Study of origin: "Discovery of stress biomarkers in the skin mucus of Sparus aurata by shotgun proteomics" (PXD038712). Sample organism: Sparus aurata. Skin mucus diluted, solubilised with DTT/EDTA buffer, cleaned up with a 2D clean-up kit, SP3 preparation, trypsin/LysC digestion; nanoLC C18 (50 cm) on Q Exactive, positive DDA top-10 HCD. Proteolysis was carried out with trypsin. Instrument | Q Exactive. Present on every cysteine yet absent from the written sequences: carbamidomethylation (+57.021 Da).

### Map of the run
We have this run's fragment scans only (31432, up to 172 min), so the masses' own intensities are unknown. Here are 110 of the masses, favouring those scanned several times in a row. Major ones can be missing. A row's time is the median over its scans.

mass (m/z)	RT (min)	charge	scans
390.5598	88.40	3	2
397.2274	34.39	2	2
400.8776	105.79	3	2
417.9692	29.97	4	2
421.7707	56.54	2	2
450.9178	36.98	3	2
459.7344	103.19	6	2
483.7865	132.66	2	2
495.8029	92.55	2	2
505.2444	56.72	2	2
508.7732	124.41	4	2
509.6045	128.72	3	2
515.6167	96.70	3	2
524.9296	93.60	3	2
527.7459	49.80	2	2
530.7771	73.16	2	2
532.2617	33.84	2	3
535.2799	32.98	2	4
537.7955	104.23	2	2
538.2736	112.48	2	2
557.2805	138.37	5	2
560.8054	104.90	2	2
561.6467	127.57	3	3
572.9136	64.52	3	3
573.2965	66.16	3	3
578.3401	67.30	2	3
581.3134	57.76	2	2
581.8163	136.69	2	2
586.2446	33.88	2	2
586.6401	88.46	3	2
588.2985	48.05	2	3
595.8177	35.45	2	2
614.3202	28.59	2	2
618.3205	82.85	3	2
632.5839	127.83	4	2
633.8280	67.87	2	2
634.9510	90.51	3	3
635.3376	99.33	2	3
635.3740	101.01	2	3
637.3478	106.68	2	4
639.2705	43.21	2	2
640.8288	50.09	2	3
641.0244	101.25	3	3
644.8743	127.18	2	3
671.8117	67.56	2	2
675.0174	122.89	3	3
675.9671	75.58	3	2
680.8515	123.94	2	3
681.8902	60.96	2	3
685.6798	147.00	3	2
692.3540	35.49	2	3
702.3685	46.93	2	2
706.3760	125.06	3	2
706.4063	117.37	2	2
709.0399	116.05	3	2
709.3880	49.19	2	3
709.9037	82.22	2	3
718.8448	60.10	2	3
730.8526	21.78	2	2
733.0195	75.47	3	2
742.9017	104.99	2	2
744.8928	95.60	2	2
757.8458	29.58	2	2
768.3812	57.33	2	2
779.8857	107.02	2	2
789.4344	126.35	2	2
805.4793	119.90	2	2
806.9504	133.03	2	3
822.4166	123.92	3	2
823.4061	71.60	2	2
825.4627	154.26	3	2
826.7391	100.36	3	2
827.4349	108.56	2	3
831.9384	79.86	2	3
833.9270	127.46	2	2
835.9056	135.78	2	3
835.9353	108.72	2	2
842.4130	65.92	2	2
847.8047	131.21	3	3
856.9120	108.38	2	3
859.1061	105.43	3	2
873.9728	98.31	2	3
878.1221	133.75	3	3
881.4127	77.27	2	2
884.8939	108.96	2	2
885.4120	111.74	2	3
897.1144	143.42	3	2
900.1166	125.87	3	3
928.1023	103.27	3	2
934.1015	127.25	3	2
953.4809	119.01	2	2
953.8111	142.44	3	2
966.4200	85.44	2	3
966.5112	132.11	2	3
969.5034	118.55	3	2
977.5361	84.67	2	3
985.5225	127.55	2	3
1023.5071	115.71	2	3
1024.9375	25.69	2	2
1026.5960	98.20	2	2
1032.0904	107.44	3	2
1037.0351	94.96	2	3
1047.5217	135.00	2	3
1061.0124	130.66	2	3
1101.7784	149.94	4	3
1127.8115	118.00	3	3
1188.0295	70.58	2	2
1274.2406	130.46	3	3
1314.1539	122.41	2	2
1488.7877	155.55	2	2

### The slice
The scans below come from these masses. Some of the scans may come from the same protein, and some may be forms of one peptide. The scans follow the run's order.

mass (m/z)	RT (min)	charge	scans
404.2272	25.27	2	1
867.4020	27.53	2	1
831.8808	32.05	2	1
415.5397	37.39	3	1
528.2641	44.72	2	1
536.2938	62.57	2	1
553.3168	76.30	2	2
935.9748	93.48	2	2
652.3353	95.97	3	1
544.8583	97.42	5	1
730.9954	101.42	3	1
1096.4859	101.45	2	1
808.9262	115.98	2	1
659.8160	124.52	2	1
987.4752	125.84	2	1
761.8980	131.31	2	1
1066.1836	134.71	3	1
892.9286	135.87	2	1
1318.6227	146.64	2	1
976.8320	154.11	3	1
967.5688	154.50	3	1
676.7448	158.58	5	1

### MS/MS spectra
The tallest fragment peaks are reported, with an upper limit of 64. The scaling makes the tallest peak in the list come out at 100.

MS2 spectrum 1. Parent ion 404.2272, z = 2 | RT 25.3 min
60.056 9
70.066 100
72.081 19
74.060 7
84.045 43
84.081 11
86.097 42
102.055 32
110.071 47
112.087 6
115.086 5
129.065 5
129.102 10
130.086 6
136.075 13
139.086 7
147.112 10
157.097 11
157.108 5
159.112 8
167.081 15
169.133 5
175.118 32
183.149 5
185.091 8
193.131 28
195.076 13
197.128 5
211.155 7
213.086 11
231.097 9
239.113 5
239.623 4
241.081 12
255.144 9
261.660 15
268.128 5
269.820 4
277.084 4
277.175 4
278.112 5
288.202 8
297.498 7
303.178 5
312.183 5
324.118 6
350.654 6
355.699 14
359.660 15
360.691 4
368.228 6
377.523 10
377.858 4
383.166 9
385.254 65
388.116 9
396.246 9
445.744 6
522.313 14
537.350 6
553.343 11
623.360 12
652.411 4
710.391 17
Top candidate: PHTSPLR (80%)
Protein: Transcription factor ETV6 (etv6, A0A671YQJ1), if the peptide is right
Peak assignments: 70.066 imm. P, 385.254 y3+, 110.071 imm. H, 86.097 imm. L/I, 175.118 y1+, 710.391 y6+, 355.699 y6++, 288.202 y2+, 74.060 imm. T, 112.087 imm. R-NH3, 368.228 y3-NH3+, 157.108 y1-H2O+

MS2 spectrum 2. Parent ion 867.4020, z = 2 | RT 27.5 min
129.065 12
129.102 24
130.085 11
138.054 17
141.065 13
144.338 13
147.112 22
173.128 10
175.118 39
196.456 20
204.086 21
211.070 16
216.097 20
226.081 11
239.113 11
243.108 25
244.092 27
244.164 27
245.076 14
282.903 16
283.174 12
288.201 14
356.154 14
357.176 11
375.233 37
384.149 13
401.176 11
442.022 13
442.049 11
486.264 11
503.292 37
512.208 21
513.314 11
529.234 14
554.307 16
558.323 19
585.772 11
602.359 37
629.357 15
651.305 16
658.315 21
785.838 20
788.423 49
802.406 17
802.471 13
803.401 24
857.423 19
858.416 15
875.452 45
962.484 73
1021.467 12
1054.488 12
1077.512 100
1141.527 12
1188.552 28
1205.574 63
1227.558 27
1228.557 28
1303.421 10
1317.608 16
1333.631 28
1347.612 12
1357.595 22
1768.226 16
Top candidate: ASAGNQQDSSGEVQSLR (99%)
Protein: Coronin (coro1a, A0A671Y936)
Peak assignments: 1077.512 y10+, 962.484 y9+, 1205.574 y11+, 788.423 y7+, 875.452 y8+, 175.118 y1+, 602.359 y5+, 375.233 y3+, 503.292 y4+, 1188.552 y11-NH3+, 1333.631 y12+, 244.092 internal-QD, 243.108 internal-NQ, 512.208 b6-NH3+, 658.315 y12-H2O++, 216.097 internal-QS, 288.201 y2+, 529.234 b6+, 141.065 b2-H2O+, 384.149 b5-NH3+, 129.065 internal-AG, 401.176 b5+, 486.264 y4-NH3+, 357.176 internal-EVQ

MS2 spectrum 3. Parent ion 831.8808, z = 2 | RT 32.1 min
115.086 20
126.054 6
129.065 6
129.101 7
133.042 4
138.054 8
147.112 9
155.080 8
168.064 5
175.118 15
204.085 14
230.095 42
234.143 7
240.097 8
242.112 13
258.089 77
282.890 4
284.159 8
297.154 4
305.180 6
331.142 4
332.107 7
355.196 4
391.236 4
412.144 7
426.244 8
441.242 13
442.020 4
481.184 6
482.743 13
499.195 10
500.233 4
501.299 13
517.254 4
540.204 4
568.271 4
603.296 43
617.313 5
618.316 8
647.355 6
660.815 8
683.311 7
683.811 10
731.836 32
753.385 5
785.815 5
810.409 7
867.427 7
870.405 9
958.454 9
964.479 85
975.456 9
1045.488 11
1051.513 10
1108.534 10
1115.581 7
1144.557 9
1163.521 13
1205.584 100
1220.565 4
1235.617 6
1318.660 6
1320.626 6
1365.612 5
Top candidate: EAPCPGSPGGPETGPPR (99%)
Protein: Transcription factor ETV6 (etv6, A0A671YQJ1)
Peak assignments: 1205.584 y13+, 964.479 y10+, 258.089 internal-PC, 603.296 y13++, 230.095 internal-PC-CO, 731.836 y15++, 175.118 y1+, 242.112 internal-PGS, 482.743 y10++, 1051.513 y11+, 683.811 y14++ iso1, 1108.534 y12+, 499.195 internal-PCPGS, 155.080 internal-PG, 426.244 y4+, 683.311 y14++, 810.409 y8+, 867.427 y9+, 753.385 y7+, 1365.612 y14+, 517.254 y11-H2O++, 133.042 imm. C(cam)

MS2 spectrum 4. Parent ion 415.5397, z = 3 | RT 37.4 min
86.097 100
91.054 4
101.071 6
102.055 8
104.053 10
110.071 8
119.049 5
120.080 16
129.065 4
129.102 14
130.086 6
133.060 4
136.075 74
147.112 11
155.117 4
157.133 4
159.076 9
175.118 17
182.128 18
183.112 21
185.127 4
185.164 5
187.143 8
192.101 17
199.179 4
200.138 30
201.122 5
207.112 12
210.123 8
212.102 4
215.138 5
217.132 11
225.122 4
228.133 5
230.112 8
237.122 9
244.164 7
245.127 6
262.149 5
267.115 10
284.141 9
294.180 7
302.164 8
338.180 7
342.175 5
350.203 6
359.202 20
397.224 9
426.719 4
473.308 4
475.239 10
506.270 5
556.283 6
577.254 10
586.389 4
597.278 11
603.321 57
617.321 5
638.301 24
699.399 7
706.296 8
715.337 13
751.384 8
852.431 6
Top candidate: YTGATIYHYR (99%)
Protein: B30.2/SPRY domain-containing protein (LOC115570627, A0A671Y2X0)
Peak assignments: 86.097 imm. L/I, 136.075 imm. Y, 638.301 y4+, 175.118 y1+, 475.239 y3+, 237.122 a2+, 230.112 internal-TGA, 751.384 y5+, 110.071 imm. H, 338.180 y2+, 852.431 y6+, 426.719 y6++, 212.102 internal-TGA-H2O

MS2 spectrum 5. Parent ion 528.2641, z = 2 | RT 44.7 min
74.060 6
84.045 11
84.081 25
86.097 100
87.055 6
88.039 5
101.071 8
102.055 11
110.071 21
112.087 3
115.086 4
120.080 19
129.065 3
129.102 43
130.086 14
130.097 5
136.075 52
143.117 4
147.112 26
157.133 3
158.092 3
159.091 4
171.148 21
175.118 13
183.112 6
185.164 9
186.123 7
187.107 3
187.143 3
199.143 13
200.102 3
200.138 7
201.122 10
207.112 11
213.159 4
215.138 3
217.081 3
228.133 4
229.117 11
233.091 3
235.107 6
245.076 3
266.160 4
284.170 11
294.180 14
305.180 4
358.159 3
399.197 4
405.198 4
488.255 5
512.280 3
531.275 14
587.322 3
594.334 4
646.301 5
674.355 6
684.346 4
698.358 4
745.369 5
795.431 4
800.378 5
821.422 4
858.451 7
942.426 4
Top candidate: LDEWLDHK (99%)
Protein: B30.2/SPRY domain-containing protein (LOC115570627, A0A671Y2X0)
Peak assignments: 86.097 imm. L/I, 129.102 y1-H2O+, 147.112 y1+, 84.081 imm. K-NH3, 110.071 imm. H, 130.086 y1-NH3+, 229.117 b2+, 102.055 imm. E, 284.170 y2+, 84.045 imm. E-H2O, 201.122 a2+, 88.039 imm. D, 159.091 imm. W, 698.358 y5+, 405.198 y6-H2O++, 942.426 y7+, 266.160 y2-H2O+, 399.197 y3+, 512.280 y4+, 358.159 b3+

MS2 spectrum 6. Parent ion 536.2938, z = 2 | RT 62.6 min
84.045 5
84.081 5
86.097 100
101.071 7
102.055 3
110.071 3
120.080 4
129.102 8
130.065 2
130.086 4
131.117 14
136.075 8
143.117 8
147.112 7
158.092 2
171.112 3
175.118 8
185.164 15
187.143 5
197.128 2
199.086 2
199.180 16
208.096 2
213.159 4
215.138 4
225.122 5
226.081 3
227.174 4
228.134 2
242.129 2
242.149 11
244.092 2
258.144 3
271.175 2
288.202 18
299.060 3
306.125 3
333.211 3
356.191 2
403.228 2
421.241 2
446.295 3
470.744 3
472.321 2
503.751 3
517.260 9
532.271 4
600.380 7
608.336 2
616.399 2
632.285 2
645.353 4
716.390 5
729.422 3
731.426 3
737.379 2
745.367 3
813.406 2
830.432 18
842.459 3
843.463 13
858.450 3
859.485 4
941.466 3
Top candidate: LQNALEDLR (99%)
Protein: B30.2/SPRY domain-containing protein (LOC115570627, A0A671Y2X0)
Peak assignments: 86.097 imm. L/I, 288.202 y2+, 830.432 y7+, 242.149 b2+, 175.118 y1+, 101.071 imm. Q, 84.045 imm. E-H2O, 225.122 b2-NH3+, 716.390 y6+, 645.353 y5+, 532.271 y4+, 102.055 imm. E, 470.744 y8-H2O++, 941.466 y8-NH3+, 403.228 y3+, 813.406 y7-NH3+, 356.191 b3+, 158.092 y1-NH3+, 271.175 y2-NH3+

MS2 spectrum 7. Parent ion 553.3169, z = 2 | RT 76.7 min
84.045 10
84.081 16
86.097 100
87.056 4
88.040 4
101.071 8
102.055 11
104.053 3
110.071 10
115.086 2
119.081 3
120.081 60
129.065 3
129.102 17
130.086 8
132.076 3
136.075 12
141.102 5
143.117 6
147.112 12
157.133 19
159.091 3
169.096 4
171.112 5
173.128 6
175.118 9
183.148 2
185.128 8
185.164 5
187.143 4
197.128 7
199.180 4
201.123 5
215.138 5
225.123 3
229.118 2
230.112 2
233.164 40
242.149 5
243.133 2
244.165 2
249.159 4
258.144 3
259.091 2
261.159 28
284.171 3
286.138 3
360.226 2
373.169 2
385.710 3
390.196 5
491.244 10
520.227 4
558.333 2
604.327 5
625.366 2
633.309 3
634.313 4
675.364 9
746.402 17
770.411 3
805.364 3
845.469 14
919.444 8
Top candidate: FLVAAITNEK (99%)
Protein: B30.2/SPRY domain-containing protein (LOC115570627, A0A671Y2X0)
Peak assignments: 86.097 imm. L/I, 120.081 imm. F, 233.164 a2+, 261.159 b2+, 157.133 internal-AI-CO, 129.102 y1-H2O+, 746.402 y7+, 84.081 imm. K-NH3, 845.469 y8+, 147.112 y1+, 102.055 imm. E, 491.244 y4+, 84.045 imm. E-H2O, 675.364 y6+, 185.128 internal-AI, 130.086 y1-NH3+, 197.128 internal-IT-H2O, 143.117 internal-VA-CO, 242.149 internal-VAA, 171.112 internal-VA, 215.138 internal-IT, 390.196 y3+, 604.327 y5+, 87.056 imm. N, 187.143 internal-IT-CO, 258.144 y2-H2O+, 360.226 b3+, 373.169 y3-NH3+

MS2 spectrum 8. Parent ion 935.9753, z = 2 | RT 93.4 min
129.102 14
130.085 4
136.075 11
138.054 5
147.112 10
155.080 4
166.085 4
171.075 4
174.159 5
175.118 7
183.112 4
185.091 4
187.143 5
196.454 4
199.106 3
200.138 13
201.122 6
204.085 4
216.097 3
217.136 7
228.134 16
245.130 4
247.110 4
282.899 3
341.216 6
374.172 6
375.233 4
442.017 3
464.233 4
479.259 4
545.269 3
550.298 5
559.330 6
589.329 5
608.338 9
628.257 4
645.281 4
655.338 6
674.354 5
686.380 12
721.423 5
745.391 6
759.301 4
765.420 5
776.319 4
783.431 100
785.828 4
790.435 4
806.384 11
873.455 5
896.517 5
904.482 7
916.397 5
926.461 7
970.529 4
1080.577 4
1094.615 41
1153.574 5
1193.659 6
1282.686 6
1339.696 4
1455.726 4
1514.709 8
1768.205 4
Top candidate: NLSTDGGMPTLPPGGGLASK at M+1 (90%)
Peak assignments: 783.431 y9+, 1094.615 y12+, 228.134 b2+, 129.102 y1-H2O+, 200.138 a2+, 686.380 y8+, 147.112 y1+, 926.461 precursor-H2O++, 201.122 internal-LS, 1282.686 y14+, 896.517 y10+, 589.329 y7+, 765.420 y9-H2O+, 776.319 b8+, 155.080 internal-PG, 130.085 y1-NH3+, 645.281 b7+, 759.301 b8-NH3+, 1339.696 y15+, 479.259 internal-PPGGGL, 183.112 internal-LS-H2O, 628.257 b7-NH3+, 199.106 internal-PT

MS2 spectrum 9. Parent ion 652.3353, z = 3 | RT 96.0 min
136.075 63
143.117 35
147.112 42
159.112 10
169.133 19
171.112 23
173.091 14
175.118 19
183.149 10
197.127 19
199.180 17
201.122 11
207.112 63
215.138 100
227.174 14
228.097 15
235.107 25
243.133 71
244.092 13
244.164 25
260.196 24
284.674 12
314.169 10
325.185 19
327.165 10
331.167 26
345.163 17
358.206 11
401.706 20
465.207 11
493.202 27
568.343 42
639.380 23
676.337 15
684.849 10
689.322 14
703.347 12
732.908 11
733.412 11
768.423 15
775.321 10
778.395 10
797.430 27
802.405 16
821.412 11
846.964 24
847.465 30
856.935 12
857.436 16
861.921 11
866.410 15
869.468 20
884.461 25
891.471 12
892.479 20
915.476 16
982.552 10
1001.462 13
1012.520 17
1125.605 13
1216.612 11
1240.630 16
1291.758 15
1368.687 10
Top candidate: LEASSVQDIQGHMEAVIK (99%)
Protein: B30.2/SPRY domain-containing protein (LOC115570627, A0A671Y2X0)
Peak assignments: 215.138 a2+, 243.133 b2+, 147.112 y1+, 884.461 y8+, 260.196 y2+, 1012.520 y9+, 1240.630 y11+, 857.436 y16++ iso1, 676.337 y12-NH3++, 1125.605 y10+, 856.935 y16++, 821.412 y15++, 314.169 b3+, 1368.687 y12+, 684.849 y12++
Likely also present: VAPEEHPVLLTEAPLNPK (3+), giving 171.112 b2+, 244.164 y2+, 358.206 y3+, 568.343 y5+, 639.380 y6+, 768.423 y7+, 869.468 y8+, 982.552 y9+, 1291.758 y12+

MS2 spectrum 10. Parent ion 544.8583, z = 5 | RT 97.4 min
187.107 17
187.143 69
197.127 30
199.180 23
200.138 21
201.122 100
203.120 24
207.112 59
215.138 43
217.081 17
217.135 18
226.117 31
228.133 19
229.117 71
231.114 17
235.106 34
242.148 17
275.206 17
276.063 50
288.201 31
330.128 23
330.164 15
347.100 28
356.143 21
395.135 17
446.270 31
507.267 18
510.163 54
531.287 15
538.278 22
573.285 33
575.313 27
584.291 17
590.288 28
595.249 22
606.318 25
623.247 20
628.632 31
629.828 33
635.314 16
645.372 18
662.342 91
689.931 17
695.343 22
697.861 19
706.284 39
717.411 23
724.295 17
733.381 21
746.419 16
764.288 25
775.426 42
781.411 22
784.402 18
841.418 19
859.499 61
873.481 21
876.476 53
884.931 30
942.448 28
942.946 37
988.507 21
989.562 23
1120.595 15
Top candidate: YACDLTLDSDTAHHMLTLSEGNKK (99%)
Protein: B30.2/SPRY domain-containing protein (LOC115570627, A0A671Y2X0)
Peak assignments: 662.342 y6+, 207.112 a2+, 510.163 b4+, 876.476 y8+, 775.426 y7+, 706.284 b6-H2O+, 942.946 y17++ iso1, 235.106 b2+, 628.632 y17+++, 446.270 y4+, 884.931 y16++, 942.448 y17++, 590.288 y16+++, 347.100 internal-ACD, 575.313 y5+, 989.562 y9+, 595.249 a5+, 733.381 y13++, 623.247 b5+, 841.418 y15++, 697.861 y12++, 275.206 y2+, 724.295 b6+, 395.135 b3+, 1120.595 y10+, 330.164 internal-DLT

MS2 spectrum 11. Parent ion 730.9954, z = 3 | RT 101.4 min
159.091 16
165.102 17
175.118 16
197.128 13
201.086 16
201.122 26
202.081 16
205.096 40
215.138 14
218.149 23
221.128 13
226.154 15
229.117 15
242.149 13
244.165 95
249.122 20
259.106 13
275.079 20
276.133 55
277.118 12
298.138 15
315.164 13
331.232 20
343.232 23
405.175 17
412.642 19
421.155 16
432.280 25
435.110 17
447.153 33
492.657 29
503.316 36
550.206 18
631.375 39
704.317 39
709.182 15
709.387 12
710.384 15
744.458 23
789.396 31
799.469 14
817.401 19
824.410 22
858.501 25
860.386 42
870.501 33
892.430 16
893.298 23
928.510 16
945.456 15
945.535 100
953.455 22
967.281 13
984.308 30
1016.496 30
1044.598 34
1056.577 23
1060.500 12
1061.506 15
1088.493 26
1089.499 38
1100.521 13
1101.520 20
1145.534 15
Top candidate: FQNCCNCYVSNLQATLAK (99%)
Protein: B30.2/SPRY domain-containing protein (LOC115570627, A0A671Y2X0)
Peak assignments: 945.535 y9+, 276.133 b2+, 631.375 y6+, 503.316 y5+, 1044.598 y10+, 984.308 b7+, 201.122 y2-NH3+, 858.501 y8+, 432.280 y4+, 744.458 y7+, 218.149 y2+, 331.232 y3+, 550.206 b4+, 435.110 internal-NCC, 928.510 y9-NH3+, 315.164 internal-SNL, 259.106 b2-NH3+, 967.281 b7-NH3+

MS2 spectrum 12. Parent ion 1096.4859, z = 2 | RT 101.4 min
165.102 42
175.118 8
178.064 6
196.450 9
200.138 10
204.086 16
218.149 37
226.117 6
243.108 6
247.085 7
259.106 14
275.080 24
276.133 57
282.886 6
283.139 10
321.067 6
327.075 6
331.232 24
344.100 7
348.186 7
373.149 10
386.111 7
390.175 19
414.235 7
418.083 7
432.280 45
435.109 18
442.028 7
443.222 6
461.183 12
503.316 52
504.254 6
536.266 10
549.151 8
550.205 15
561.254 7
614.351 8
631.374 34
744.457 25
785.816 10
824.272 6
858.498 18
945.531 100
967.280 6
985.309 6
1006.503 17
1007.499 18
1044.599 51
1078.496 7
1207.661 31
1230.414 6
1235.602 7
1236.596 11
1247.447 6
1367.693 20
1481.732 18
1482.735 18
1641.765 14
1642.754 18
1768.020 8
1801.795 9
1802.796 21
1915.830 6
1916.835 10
Top candidate: FQNCCNCYVSNLQATLAK at M+1 (90%)
Protein: B30.2/SPRY domain-containing protein (LOC115570627, A0A671Y2X0)
Peak assignments: 945.531 y9+, 276.133 b2+, 503.316 y5+, 1044.599 y10+, 432.280 y4+, 218.149 y2+, 631.374 y6+, 1207.661 y11+, 744.457 y7+, 275.080 internal-NC, 331.232 y3+, 1802.796 y15+ iso1, 1367.693 y12+, 390.175 b3+, 1482.735 y13+ iso1, 435.109 internal-NCC, 858.498 y8+, 1481.732 y13+, 550.205 b4+, 259.106 b2-NH3+, 1641.765 y14+, 1916.835 y16+ iso1, 200.138 y2-H2O+, 373.149 b3-NH3+, 1801.795 y15+, 614.351 y6-NH3+, 549.151 internal-NCCN, 247.085 internal-NC-CO, 414.235 internal-VSNL, 243.108 internal-QN, 443.222 internal-SNLQ, 967.280 b7-NH3+, 824.272 b6+, 1915.830 y16+, 321.067 internal-CC

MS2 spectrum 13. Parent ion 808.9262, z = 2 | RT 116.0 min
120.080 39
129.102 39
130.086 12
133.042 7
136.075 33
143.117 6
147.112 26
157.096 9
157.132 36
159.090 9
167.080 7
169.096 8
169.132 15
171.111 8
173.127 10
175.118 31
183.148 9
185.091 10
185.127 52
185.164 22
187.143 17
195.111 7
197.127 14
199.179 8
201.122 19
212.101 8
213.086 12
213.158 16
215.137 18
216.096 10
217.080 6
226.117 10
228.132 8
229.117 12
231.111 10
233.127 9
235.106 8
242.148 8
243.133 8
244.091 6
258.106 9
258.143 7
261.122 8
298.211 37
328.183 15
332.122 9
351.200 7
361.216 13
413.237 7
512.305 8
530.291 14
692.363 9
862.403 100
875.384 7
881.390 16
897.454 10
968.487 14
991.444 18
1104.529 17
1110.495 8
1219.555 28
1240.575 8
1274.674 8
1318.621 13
Top candidate: no peptide assigned

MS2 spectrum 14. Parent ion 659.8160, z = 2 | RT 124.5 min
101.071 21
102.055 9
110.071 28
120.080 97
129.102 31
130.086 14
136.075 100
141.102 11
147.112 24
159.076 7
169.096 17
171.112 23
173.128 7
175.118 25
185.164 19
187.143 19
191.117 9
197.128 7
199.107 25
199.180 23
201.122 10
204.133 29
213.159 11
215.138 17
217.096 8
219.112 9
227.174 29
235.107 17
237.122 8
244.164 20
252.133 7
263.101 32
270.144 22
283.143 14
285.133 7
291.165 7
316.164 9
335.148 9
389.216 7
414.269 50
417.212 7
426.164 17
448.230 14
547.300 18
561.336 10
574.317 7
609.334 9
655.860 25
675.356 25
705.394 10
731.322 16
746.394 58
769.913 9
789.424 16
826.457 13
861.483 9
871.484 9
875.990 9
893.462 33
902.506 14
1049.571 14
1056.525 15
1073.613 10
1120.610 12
Top candidate: FDYFAQVLCR (99%)
Protein: B30.2/SPRY domain-containing protein (LOC115570627, A0A671Y2X0)
Peak assignments: 136.075 imm. Y, 120.080 imm. F, 746.394 y6+, 893.462 y7+, 263.101 b2+, 175.118 y1+, 675.356 y5+, 101.071 imm. Q, 547.300 y4+, 235.107 a2+, 426.164 b3+, 1056.525 y8+, 448.230 y3+, 335.148 y2+

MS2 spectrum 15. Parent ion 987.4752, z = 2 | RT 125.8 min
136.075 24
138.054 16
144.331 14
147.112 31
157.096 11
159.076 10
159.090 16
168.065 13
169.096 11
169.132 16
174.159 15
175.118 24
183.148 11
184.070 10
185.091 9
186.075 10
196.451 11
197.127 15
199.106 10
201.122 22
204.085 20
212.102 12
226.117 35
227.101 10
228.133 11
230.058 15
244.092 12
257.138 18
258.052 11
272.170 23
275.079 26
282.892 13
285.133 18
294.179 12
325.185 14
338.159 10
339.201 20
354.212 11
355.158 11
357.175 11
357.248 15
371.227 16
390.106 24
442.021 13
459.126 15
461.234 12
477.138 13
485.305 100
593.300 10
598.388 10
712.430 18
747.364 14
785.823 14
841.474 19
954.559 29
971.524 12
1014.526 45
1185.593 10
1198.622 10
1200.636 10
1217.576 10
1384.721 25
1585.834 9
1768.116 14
Top candidate: CNDSLDDTVIENLPQIK (99%)
Protein: a variant or close relative of B30.2/SPRY domain-containing protein (LOC115570627, A0A671Y2X0)
Peak assignments: 485.305 y4+, 147.112 y1+, 954.559 y8+, 275.079 b2+, 1384.721 y12+, 390.106 b3+, 339.201 internal-LPQ, 841.474 y7+, 712.430 y6+, 371.227 y3-NH3+, 459.126 b4-H2O+, 325.185 internal-NLP, 477.138 b4+, 258.052 b2-NH3+, 357.175 internal-IEN, 598.388 y5+

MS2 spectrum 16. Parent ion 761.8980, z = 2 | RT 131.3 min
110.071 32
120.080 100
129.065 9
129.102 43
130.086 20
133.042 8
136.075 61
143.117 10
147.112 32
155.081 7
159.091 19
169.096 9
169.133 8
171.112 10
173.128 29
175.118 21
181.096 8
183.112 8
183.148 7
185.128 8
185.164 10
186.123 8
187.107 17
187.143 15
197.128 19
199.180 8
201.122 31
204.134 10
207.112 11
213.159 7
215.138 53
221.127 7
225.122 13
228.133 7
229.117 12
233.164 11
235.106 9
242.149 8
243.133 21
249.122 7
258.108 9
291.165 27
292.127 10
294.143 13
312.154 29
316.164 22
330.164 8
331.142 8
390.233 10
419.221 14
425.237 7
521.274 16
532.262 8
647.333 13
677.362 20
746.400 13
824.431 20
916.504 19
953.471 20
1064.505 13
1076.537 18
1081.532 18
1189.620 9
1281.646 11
Top candidate: VSFLCGLVEVGGSAK (99%)
Protein: B30.2/SPRY domain-containing protein (LOC115570627, A0A671Y2X0)
Peak assignments: 120.080 imm. F, 129.102 y1-H2O+, 147.112 y1+, 201.122 y2-NH3+, 316.164 b3-H2O+, 130.086 y1-NH3+, 916.504 y10+, 1076.537 y11+, 187.107 b2+, 419.221 y5+, 647.333 y7+, 746.400 y8+, 1189.620 y12+, 169.096 b2-H2O+, 133.042 imm. C(cam), 331.142 internal-LCG

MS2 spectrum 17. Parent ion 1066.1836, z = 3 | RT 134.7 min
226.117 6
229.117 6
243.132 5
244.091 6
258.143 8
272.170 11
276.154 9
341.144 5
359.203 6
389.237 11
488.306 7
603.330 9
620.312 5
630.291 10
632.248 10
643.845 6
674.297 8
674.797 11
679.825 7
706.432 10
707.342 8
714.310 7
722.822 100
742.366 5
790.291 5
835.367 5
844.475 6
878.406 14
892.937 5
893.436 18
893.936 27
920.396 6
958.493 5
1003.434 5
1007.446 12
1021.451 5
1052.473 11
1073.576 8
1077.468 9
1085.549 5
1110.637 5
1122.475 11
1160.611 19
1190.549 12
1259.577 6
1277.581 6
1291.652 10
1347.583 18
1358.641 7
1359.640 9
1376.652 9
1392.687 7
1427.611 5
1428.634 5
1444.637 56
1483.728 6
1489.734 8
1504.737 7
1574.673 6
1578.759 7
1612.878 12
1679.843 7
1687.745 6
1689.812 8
Top candidate: YNATTHFNQLSVIEGETMSTQQIDVIEK (99%)
Protein: B30.2/SPRY domain-containing protein (LOC115570627, A0A671Y2X0)
Peak assignments: 1160.611 y10+, 1190.549 b10+, 389.237 y3+, 630.291 b11-H2O++, 1291.652 y11+, 1376.652 b12+, 276.154 y2+, 603.330 y5+, 1359.640 b12-H2O+ iso1, 1077.468 b9+, 1073.576 y9+, 1489.734 b13+, 258.143 y2-H2O+, 1578.759 y14+, 488.306 y4+, 679.825 b12-H2O++, 1358.641 b12-H2O+, 1392.687 y12+, 1277.581 b11+, 844.475 y7+, 1259.577 b11-H2O+, 835.367 b7+

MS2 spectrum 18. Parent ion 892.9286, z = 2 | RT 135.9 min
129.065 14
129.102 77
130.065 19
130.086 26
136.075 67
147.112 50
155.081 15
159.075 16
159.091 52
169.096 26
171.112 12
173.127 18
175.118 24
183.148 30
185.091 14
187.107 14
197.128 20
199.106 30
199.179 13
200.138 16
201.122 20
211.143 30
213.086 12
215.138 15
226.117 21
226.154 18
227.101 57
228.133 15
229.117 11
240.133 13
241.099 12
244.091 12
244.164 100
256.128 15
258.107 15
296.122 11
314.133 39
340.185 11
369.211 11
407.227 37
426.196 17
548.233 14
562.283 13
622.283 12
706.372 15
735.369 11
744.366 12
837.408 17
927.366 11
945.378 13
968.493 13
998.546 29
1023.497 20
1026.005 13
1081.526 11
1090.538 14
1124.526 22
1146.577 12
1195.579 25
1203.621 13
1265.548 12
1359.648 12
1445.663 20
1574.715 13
Top candidate: LPESYATWMGEIYPK (99%)
Protein: Xaa-Pro dipeptidase (PEPD, A0A671XC45)
Peak assignments: 244.164 y2+, 129.102 y1-H2O+, 136.075 imm. Y, 227.101 internal-PE, 159.091 imm. W, 147.112 y1+, 314.133 internal-PES, 407.227 y3+, 199.106 internal-PE-CO, 183.148 a2+, 211.143 b2+, 130.086 y1-NH3+, 1195.579 y10+, 1124.526 y9+, 1445.663 y12+, 1023.497 y8+, 226.154 y2-H2O+, 837.408 y7+, 706.372 y6+, 548.233 internal-PESYA, 1574.715 y13+, 1265.548 b11+, 340.185 b3+, 296.122 internal-PES-H2O

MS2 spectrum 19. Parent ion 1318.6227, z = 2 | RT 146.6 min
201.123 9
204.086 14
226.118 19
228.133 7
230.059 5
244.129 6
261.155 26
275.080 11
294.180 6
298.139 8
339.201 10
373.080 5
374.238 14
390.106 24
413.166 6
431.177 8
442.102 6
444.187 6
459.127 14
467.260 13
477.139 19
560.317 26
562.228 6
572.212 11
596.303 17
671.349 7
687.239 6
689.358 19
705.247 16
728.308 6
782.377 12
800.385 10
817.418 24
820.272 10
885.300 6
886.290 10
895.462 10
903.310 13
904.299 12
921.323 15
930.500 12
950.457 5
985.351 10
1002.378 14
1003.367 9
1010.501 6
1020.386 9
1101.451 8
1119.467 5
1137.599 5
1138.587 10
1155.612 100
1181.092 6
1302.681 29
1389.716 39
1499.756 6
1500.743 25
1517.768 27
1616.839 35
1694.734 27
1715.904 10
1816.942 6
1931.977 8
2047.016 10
Top candidate: CNDSLDDTVVQSFPQIQEWLNK (99%)
Protein: B30.2/SPRY domain-containing protein (LOC115570627, A0A671Y2X0)
Peak assignments: 1155.612 y9+, 1389.716 y11+, 1616.839 y13+, 1302.681 y10+, 1517.768 y12+, 261.155 y2+, 560.317 y4+, 1500.743 y12-NH3+, 817.418 y6+, 390.106 b3+, 477.139 b4+, 689.358 y5+, 226.118 internal-PQ, 596.303 internal-PQIQE, 705.247 b6+, 921.323 b8+, 1002.378 b9-H2O+, 459.127 b4-H2O+, 374.238 y3+, 903.310 b8-H2O+, 467.260 internal-PQIQ, 782.377 internal-PQIQEW, 930.500 y7+, 904.299 b8-NH3+, 275.080 b2+, 572.212 b5-H2O+, 800.385 y6-NH3+, 1715.904 y14+, 820.272 b7+, 339.201 internal-PQI, 2047.016 y17+, 1138.587 y9-NH3+, 1003.367 b9-NH3+, 1020.386 b9+, 201.123 internal-SL, 431.177 internal-DSLD, 1101.451 b10-H2O+, 1931.977 y16+, 671.349 y5-H2O+, 228.133 internal-VQ, 1816.942 y15+, 444.187 internal-QEW, 1499.756 y12-H2O+, 244.129 y2-NH3+, 687.239 b6-H2O+, 1137.599 y9-H2O+, 373.080 b3-NH3+, 1119.467 b10+

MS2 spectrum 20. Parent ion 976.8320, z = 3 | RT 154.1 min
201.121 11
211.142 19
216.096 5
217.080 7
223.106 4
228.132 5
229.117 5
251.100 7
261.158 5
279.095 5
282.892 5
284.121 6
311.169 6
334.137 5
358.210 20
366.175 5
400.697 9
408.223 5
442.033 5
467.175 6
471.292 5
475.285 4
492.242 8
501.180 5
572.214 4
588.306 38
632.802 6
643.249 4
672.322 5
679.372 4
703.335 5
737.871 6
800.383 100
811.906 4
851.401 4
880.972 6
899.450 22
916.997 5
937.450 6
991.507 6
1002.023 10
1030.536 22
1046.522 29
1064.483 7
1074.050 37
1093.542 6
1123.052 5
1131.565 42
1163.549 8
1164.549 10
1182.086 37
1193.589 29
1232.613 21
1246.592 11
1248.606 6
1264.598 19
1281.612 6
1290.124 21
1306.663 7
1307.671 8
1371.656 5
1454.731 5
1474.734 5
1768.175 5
Top candidate: LSQYLDESQVTPLFLFFVPDALNDR at M+1 (99%)
Protein: GCN1 activator of EIF2AK4 (GCN1, A0A671VNW3)
Peak assignments: 800.383 y7+, 588.306 y5+, 1193.589 y10+, 1046.522 y9+, 899.450 y8+, 358.210 internal-PLF, 1264.598 b11+, 211.142 internal-PL, 201.121 b2+, 1246.592 b11-H2O+, 1164.549 b10+ iso1, 400.697 y7++, 1307.671 y11+ iso1, 1163.549 b10+, 492.242 b4+, 1306.663 y11+, 217.080 internal-ES, 1064.483 b9+, 311.169 b3-H2O+, 284.121 internal-PDA, 261.158 internal-LF, 471.292 internal-PLFL, 216.096 internal-SQ, 228.132 internal-QV, 229.117 internal-LD, 1474.734 b13+, 703.335 y6+, 408.223 internal-FLF

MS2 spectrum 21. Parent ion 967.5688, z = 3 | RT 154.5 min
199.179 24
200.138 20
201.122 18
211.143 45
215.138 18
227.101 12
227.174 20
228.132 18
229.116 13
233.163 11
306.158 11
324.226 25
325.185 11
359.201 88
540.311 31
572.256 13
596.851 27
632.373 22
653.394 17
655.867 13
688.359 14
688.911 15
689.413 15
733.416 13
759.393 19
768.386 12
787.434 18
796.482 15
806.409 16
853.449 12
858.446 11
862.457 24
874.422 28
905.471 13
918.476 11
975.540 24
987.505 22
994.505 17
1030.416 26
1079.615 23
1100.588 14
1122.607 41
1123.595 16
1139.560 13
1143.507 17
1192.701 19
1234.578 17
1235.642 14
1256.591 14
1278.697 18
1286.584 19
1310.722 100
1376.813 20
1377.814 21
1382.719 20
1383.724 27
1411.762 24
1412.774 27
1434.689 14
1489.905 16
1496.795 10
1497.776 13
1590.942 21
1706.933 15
Top candidate: LIGSVIRNPEILAITPILLDALTDPSR (99%)
Protein: GCN1 activator of EIF2AK4 (GCN1, A0A671VNW3)
Peak assignments: 1310.722 y12+, 359.201 y3+, 211.143 internal-PI, 540.311 b10++, 874.422 y8+, 596.851 b11++, 1412.774 y13+ iso1, 324.226 internal-PIL, 199.179 a2+, 1411.762 y13+, 1079.615 b10+, 987.505 y9+, 1377.814 b13+ iso1, 1590.942 b15+, 227.174 b2+, 1376.813 b13+, 1192.701 b11+, 759.393 y7+, 201.122 internal-LD-CO, 215.138 internal-IT, 653.394 b12++, 1489.905 b14+, 689.413 b13++ iso1, 688.911 b13++, 1100.588 y10+, 688.359 y6+, 229.116 internal-LD, 655.867 y12++, 227.101 internal-PE

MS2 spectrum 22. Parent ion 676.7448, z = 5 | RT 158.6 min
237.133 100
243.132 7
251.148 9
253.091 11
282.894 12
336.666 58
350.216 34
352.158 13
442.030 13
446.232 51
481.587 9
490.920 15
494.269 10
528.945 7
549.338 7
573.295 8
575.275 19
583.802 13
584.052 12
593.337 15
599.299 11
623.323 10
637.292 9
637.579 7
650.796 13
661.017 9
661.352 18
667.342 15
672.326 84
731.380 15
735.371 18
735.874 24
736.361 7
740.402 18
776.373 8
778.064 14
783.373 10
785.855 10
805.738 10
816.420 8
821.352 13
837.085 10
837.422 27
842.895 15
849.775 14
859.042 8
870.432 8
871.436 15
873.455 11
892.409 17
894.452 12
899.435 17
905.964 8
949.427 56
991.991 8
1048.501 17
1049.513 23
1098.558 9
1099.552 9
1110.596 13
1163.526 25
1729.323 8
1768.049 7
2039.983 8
Top candidate: VHLGSVFMPHGLGHLLGIDVHDVGGYPEGVDR (99%)
Protein: Xaa-Pro dipeptidase (PEPD, A0A671XC45)
Peak assignments: 237.133 b2+, 672.326 y6+, 336.666 y6++, 949.427 y9+, 446.232 y4+, 350.216 b3+, 837.422 y24+++ iso1, 1163.526 y11+, 735.874 b14++ iso1, 575.275 y5+, 740.402 b7+, 735.371 b14++, 661.352 b19+++ iso1, 892.409 y8+, 1048.501 y10+, 899.435 y17++, 842.895 y16++, 593.337 b6+, 871.436 b8+, 778.064 b22+++, 650.796 y12++, 352.158 internal-DVH, 599.299 internal-PHGLGH, 253.091 internal-HD, 837.085 y24+++, 494.269 b5+, 251.148 internal-HL, 661.017 b19+++

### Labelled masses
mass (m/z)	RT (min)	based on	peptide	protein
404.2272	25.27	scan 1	PHTSPLR (uncertain)	etv6, if the peptide is right
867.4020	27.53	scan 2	ASAGNQQDSSGEVQSLR	coro1a
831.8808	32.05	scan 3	EAPCPGSPGGPETGPPR	etv6
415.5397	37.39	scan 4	YTGATIYHYR	B30.2/SPRY domain-containing protein (A0A671Y2X0)
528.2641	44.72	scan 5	LDEWLDHK	B30.2/SPRY domain-containing protein (A0A671Y2X0)
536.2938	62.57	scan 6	LQNALEDLR	B30.2/SPRY domain-containing protein (A0A671Y2X0)
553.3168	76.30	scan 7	FLVAAITNEK	B30.2/SPRY domain-containing protein (A0A671Y2X0)
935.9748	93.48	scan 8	NLSTDGGMPTLPPGGGLASK at M+1	-
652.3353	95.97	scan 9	LEASSVQDIQGHMEAVIK	B30.2/SPRY domain-containing protein (A0A671Y2X0)
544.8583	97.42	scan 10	YACDLTLDSDTAHHMLTLSEGNKK	B30.2/SPRY domain-containing protein (A0A671Y2X0)
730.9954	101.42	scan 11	FQNCCNCYVSNLQATLAK	B30.2/SPRY domain-containing protein (A0A671Y2X0)
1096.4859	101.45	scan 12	FQNCCNCYVSNLQATLAK at M+1	B30.2/SPRY domain-containing protein (A0A671Y2X0)
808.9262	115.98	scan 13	unknown	-
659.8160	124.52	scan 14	FDYFAQVLCR	B30.2/SPRY domain-containing protein (A0A671Y2X0)
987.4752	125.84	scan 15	CNDSLDDTVIENLPQIK	a variant or close relative of B30.2/SPRY domain-containing protein (A0A671Y2X0)
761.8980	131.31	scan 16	VSFLCGLVEVGGSAK	B30.2/SPRY domain-containing protein (A0A671Y2X0)
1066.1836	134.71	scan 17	YNATTHFNQLSVIEGETMSTQQIDVIEK	B30.2/SPRY domain-containing protein (A0A671Y2X0)
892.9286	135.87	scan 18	LPESYATWMGEIYPK	PEPD
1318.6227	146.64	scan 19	CNDSLDDTVVQSFPQIQEWLNK	B30.2/SPRY domain-containing protein (A0A671Y2X0)
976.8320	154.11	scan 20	LSQYLDESQVTPLFLFFVPDALNDR at M+1	GCN1
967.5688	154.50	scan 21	LIGSVIRNPEILAITPILLDALTDPSR	GCN1
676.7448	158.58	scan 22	VHLGSVFMPHGLGHLLGIDVHDVGGYPEGVDR	PEPD

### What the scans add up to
- Scans 4, 5, 6, 7, 9, 10, 11, 12, 14, 15, 16, 17 and 19: 12 peptides of B30.2/SPRY domain-containing protein (LOC115570627, A0A671Y2X0) or of its close relatives.
- Scans 18 and 22: 2 peptides of Xaa-Pro dipeptidase (PEPD, A0A671XC45). These scans cover residues 100-114 and 357-388 of its 494 residues.
- Scans 20 and 21: 2 peptides of GCN1 activator of EIF2AK4 (GCN1, A0A671VNW3). These scans cover residues 1230-1254 and 1550-1576 of its 2656 residues.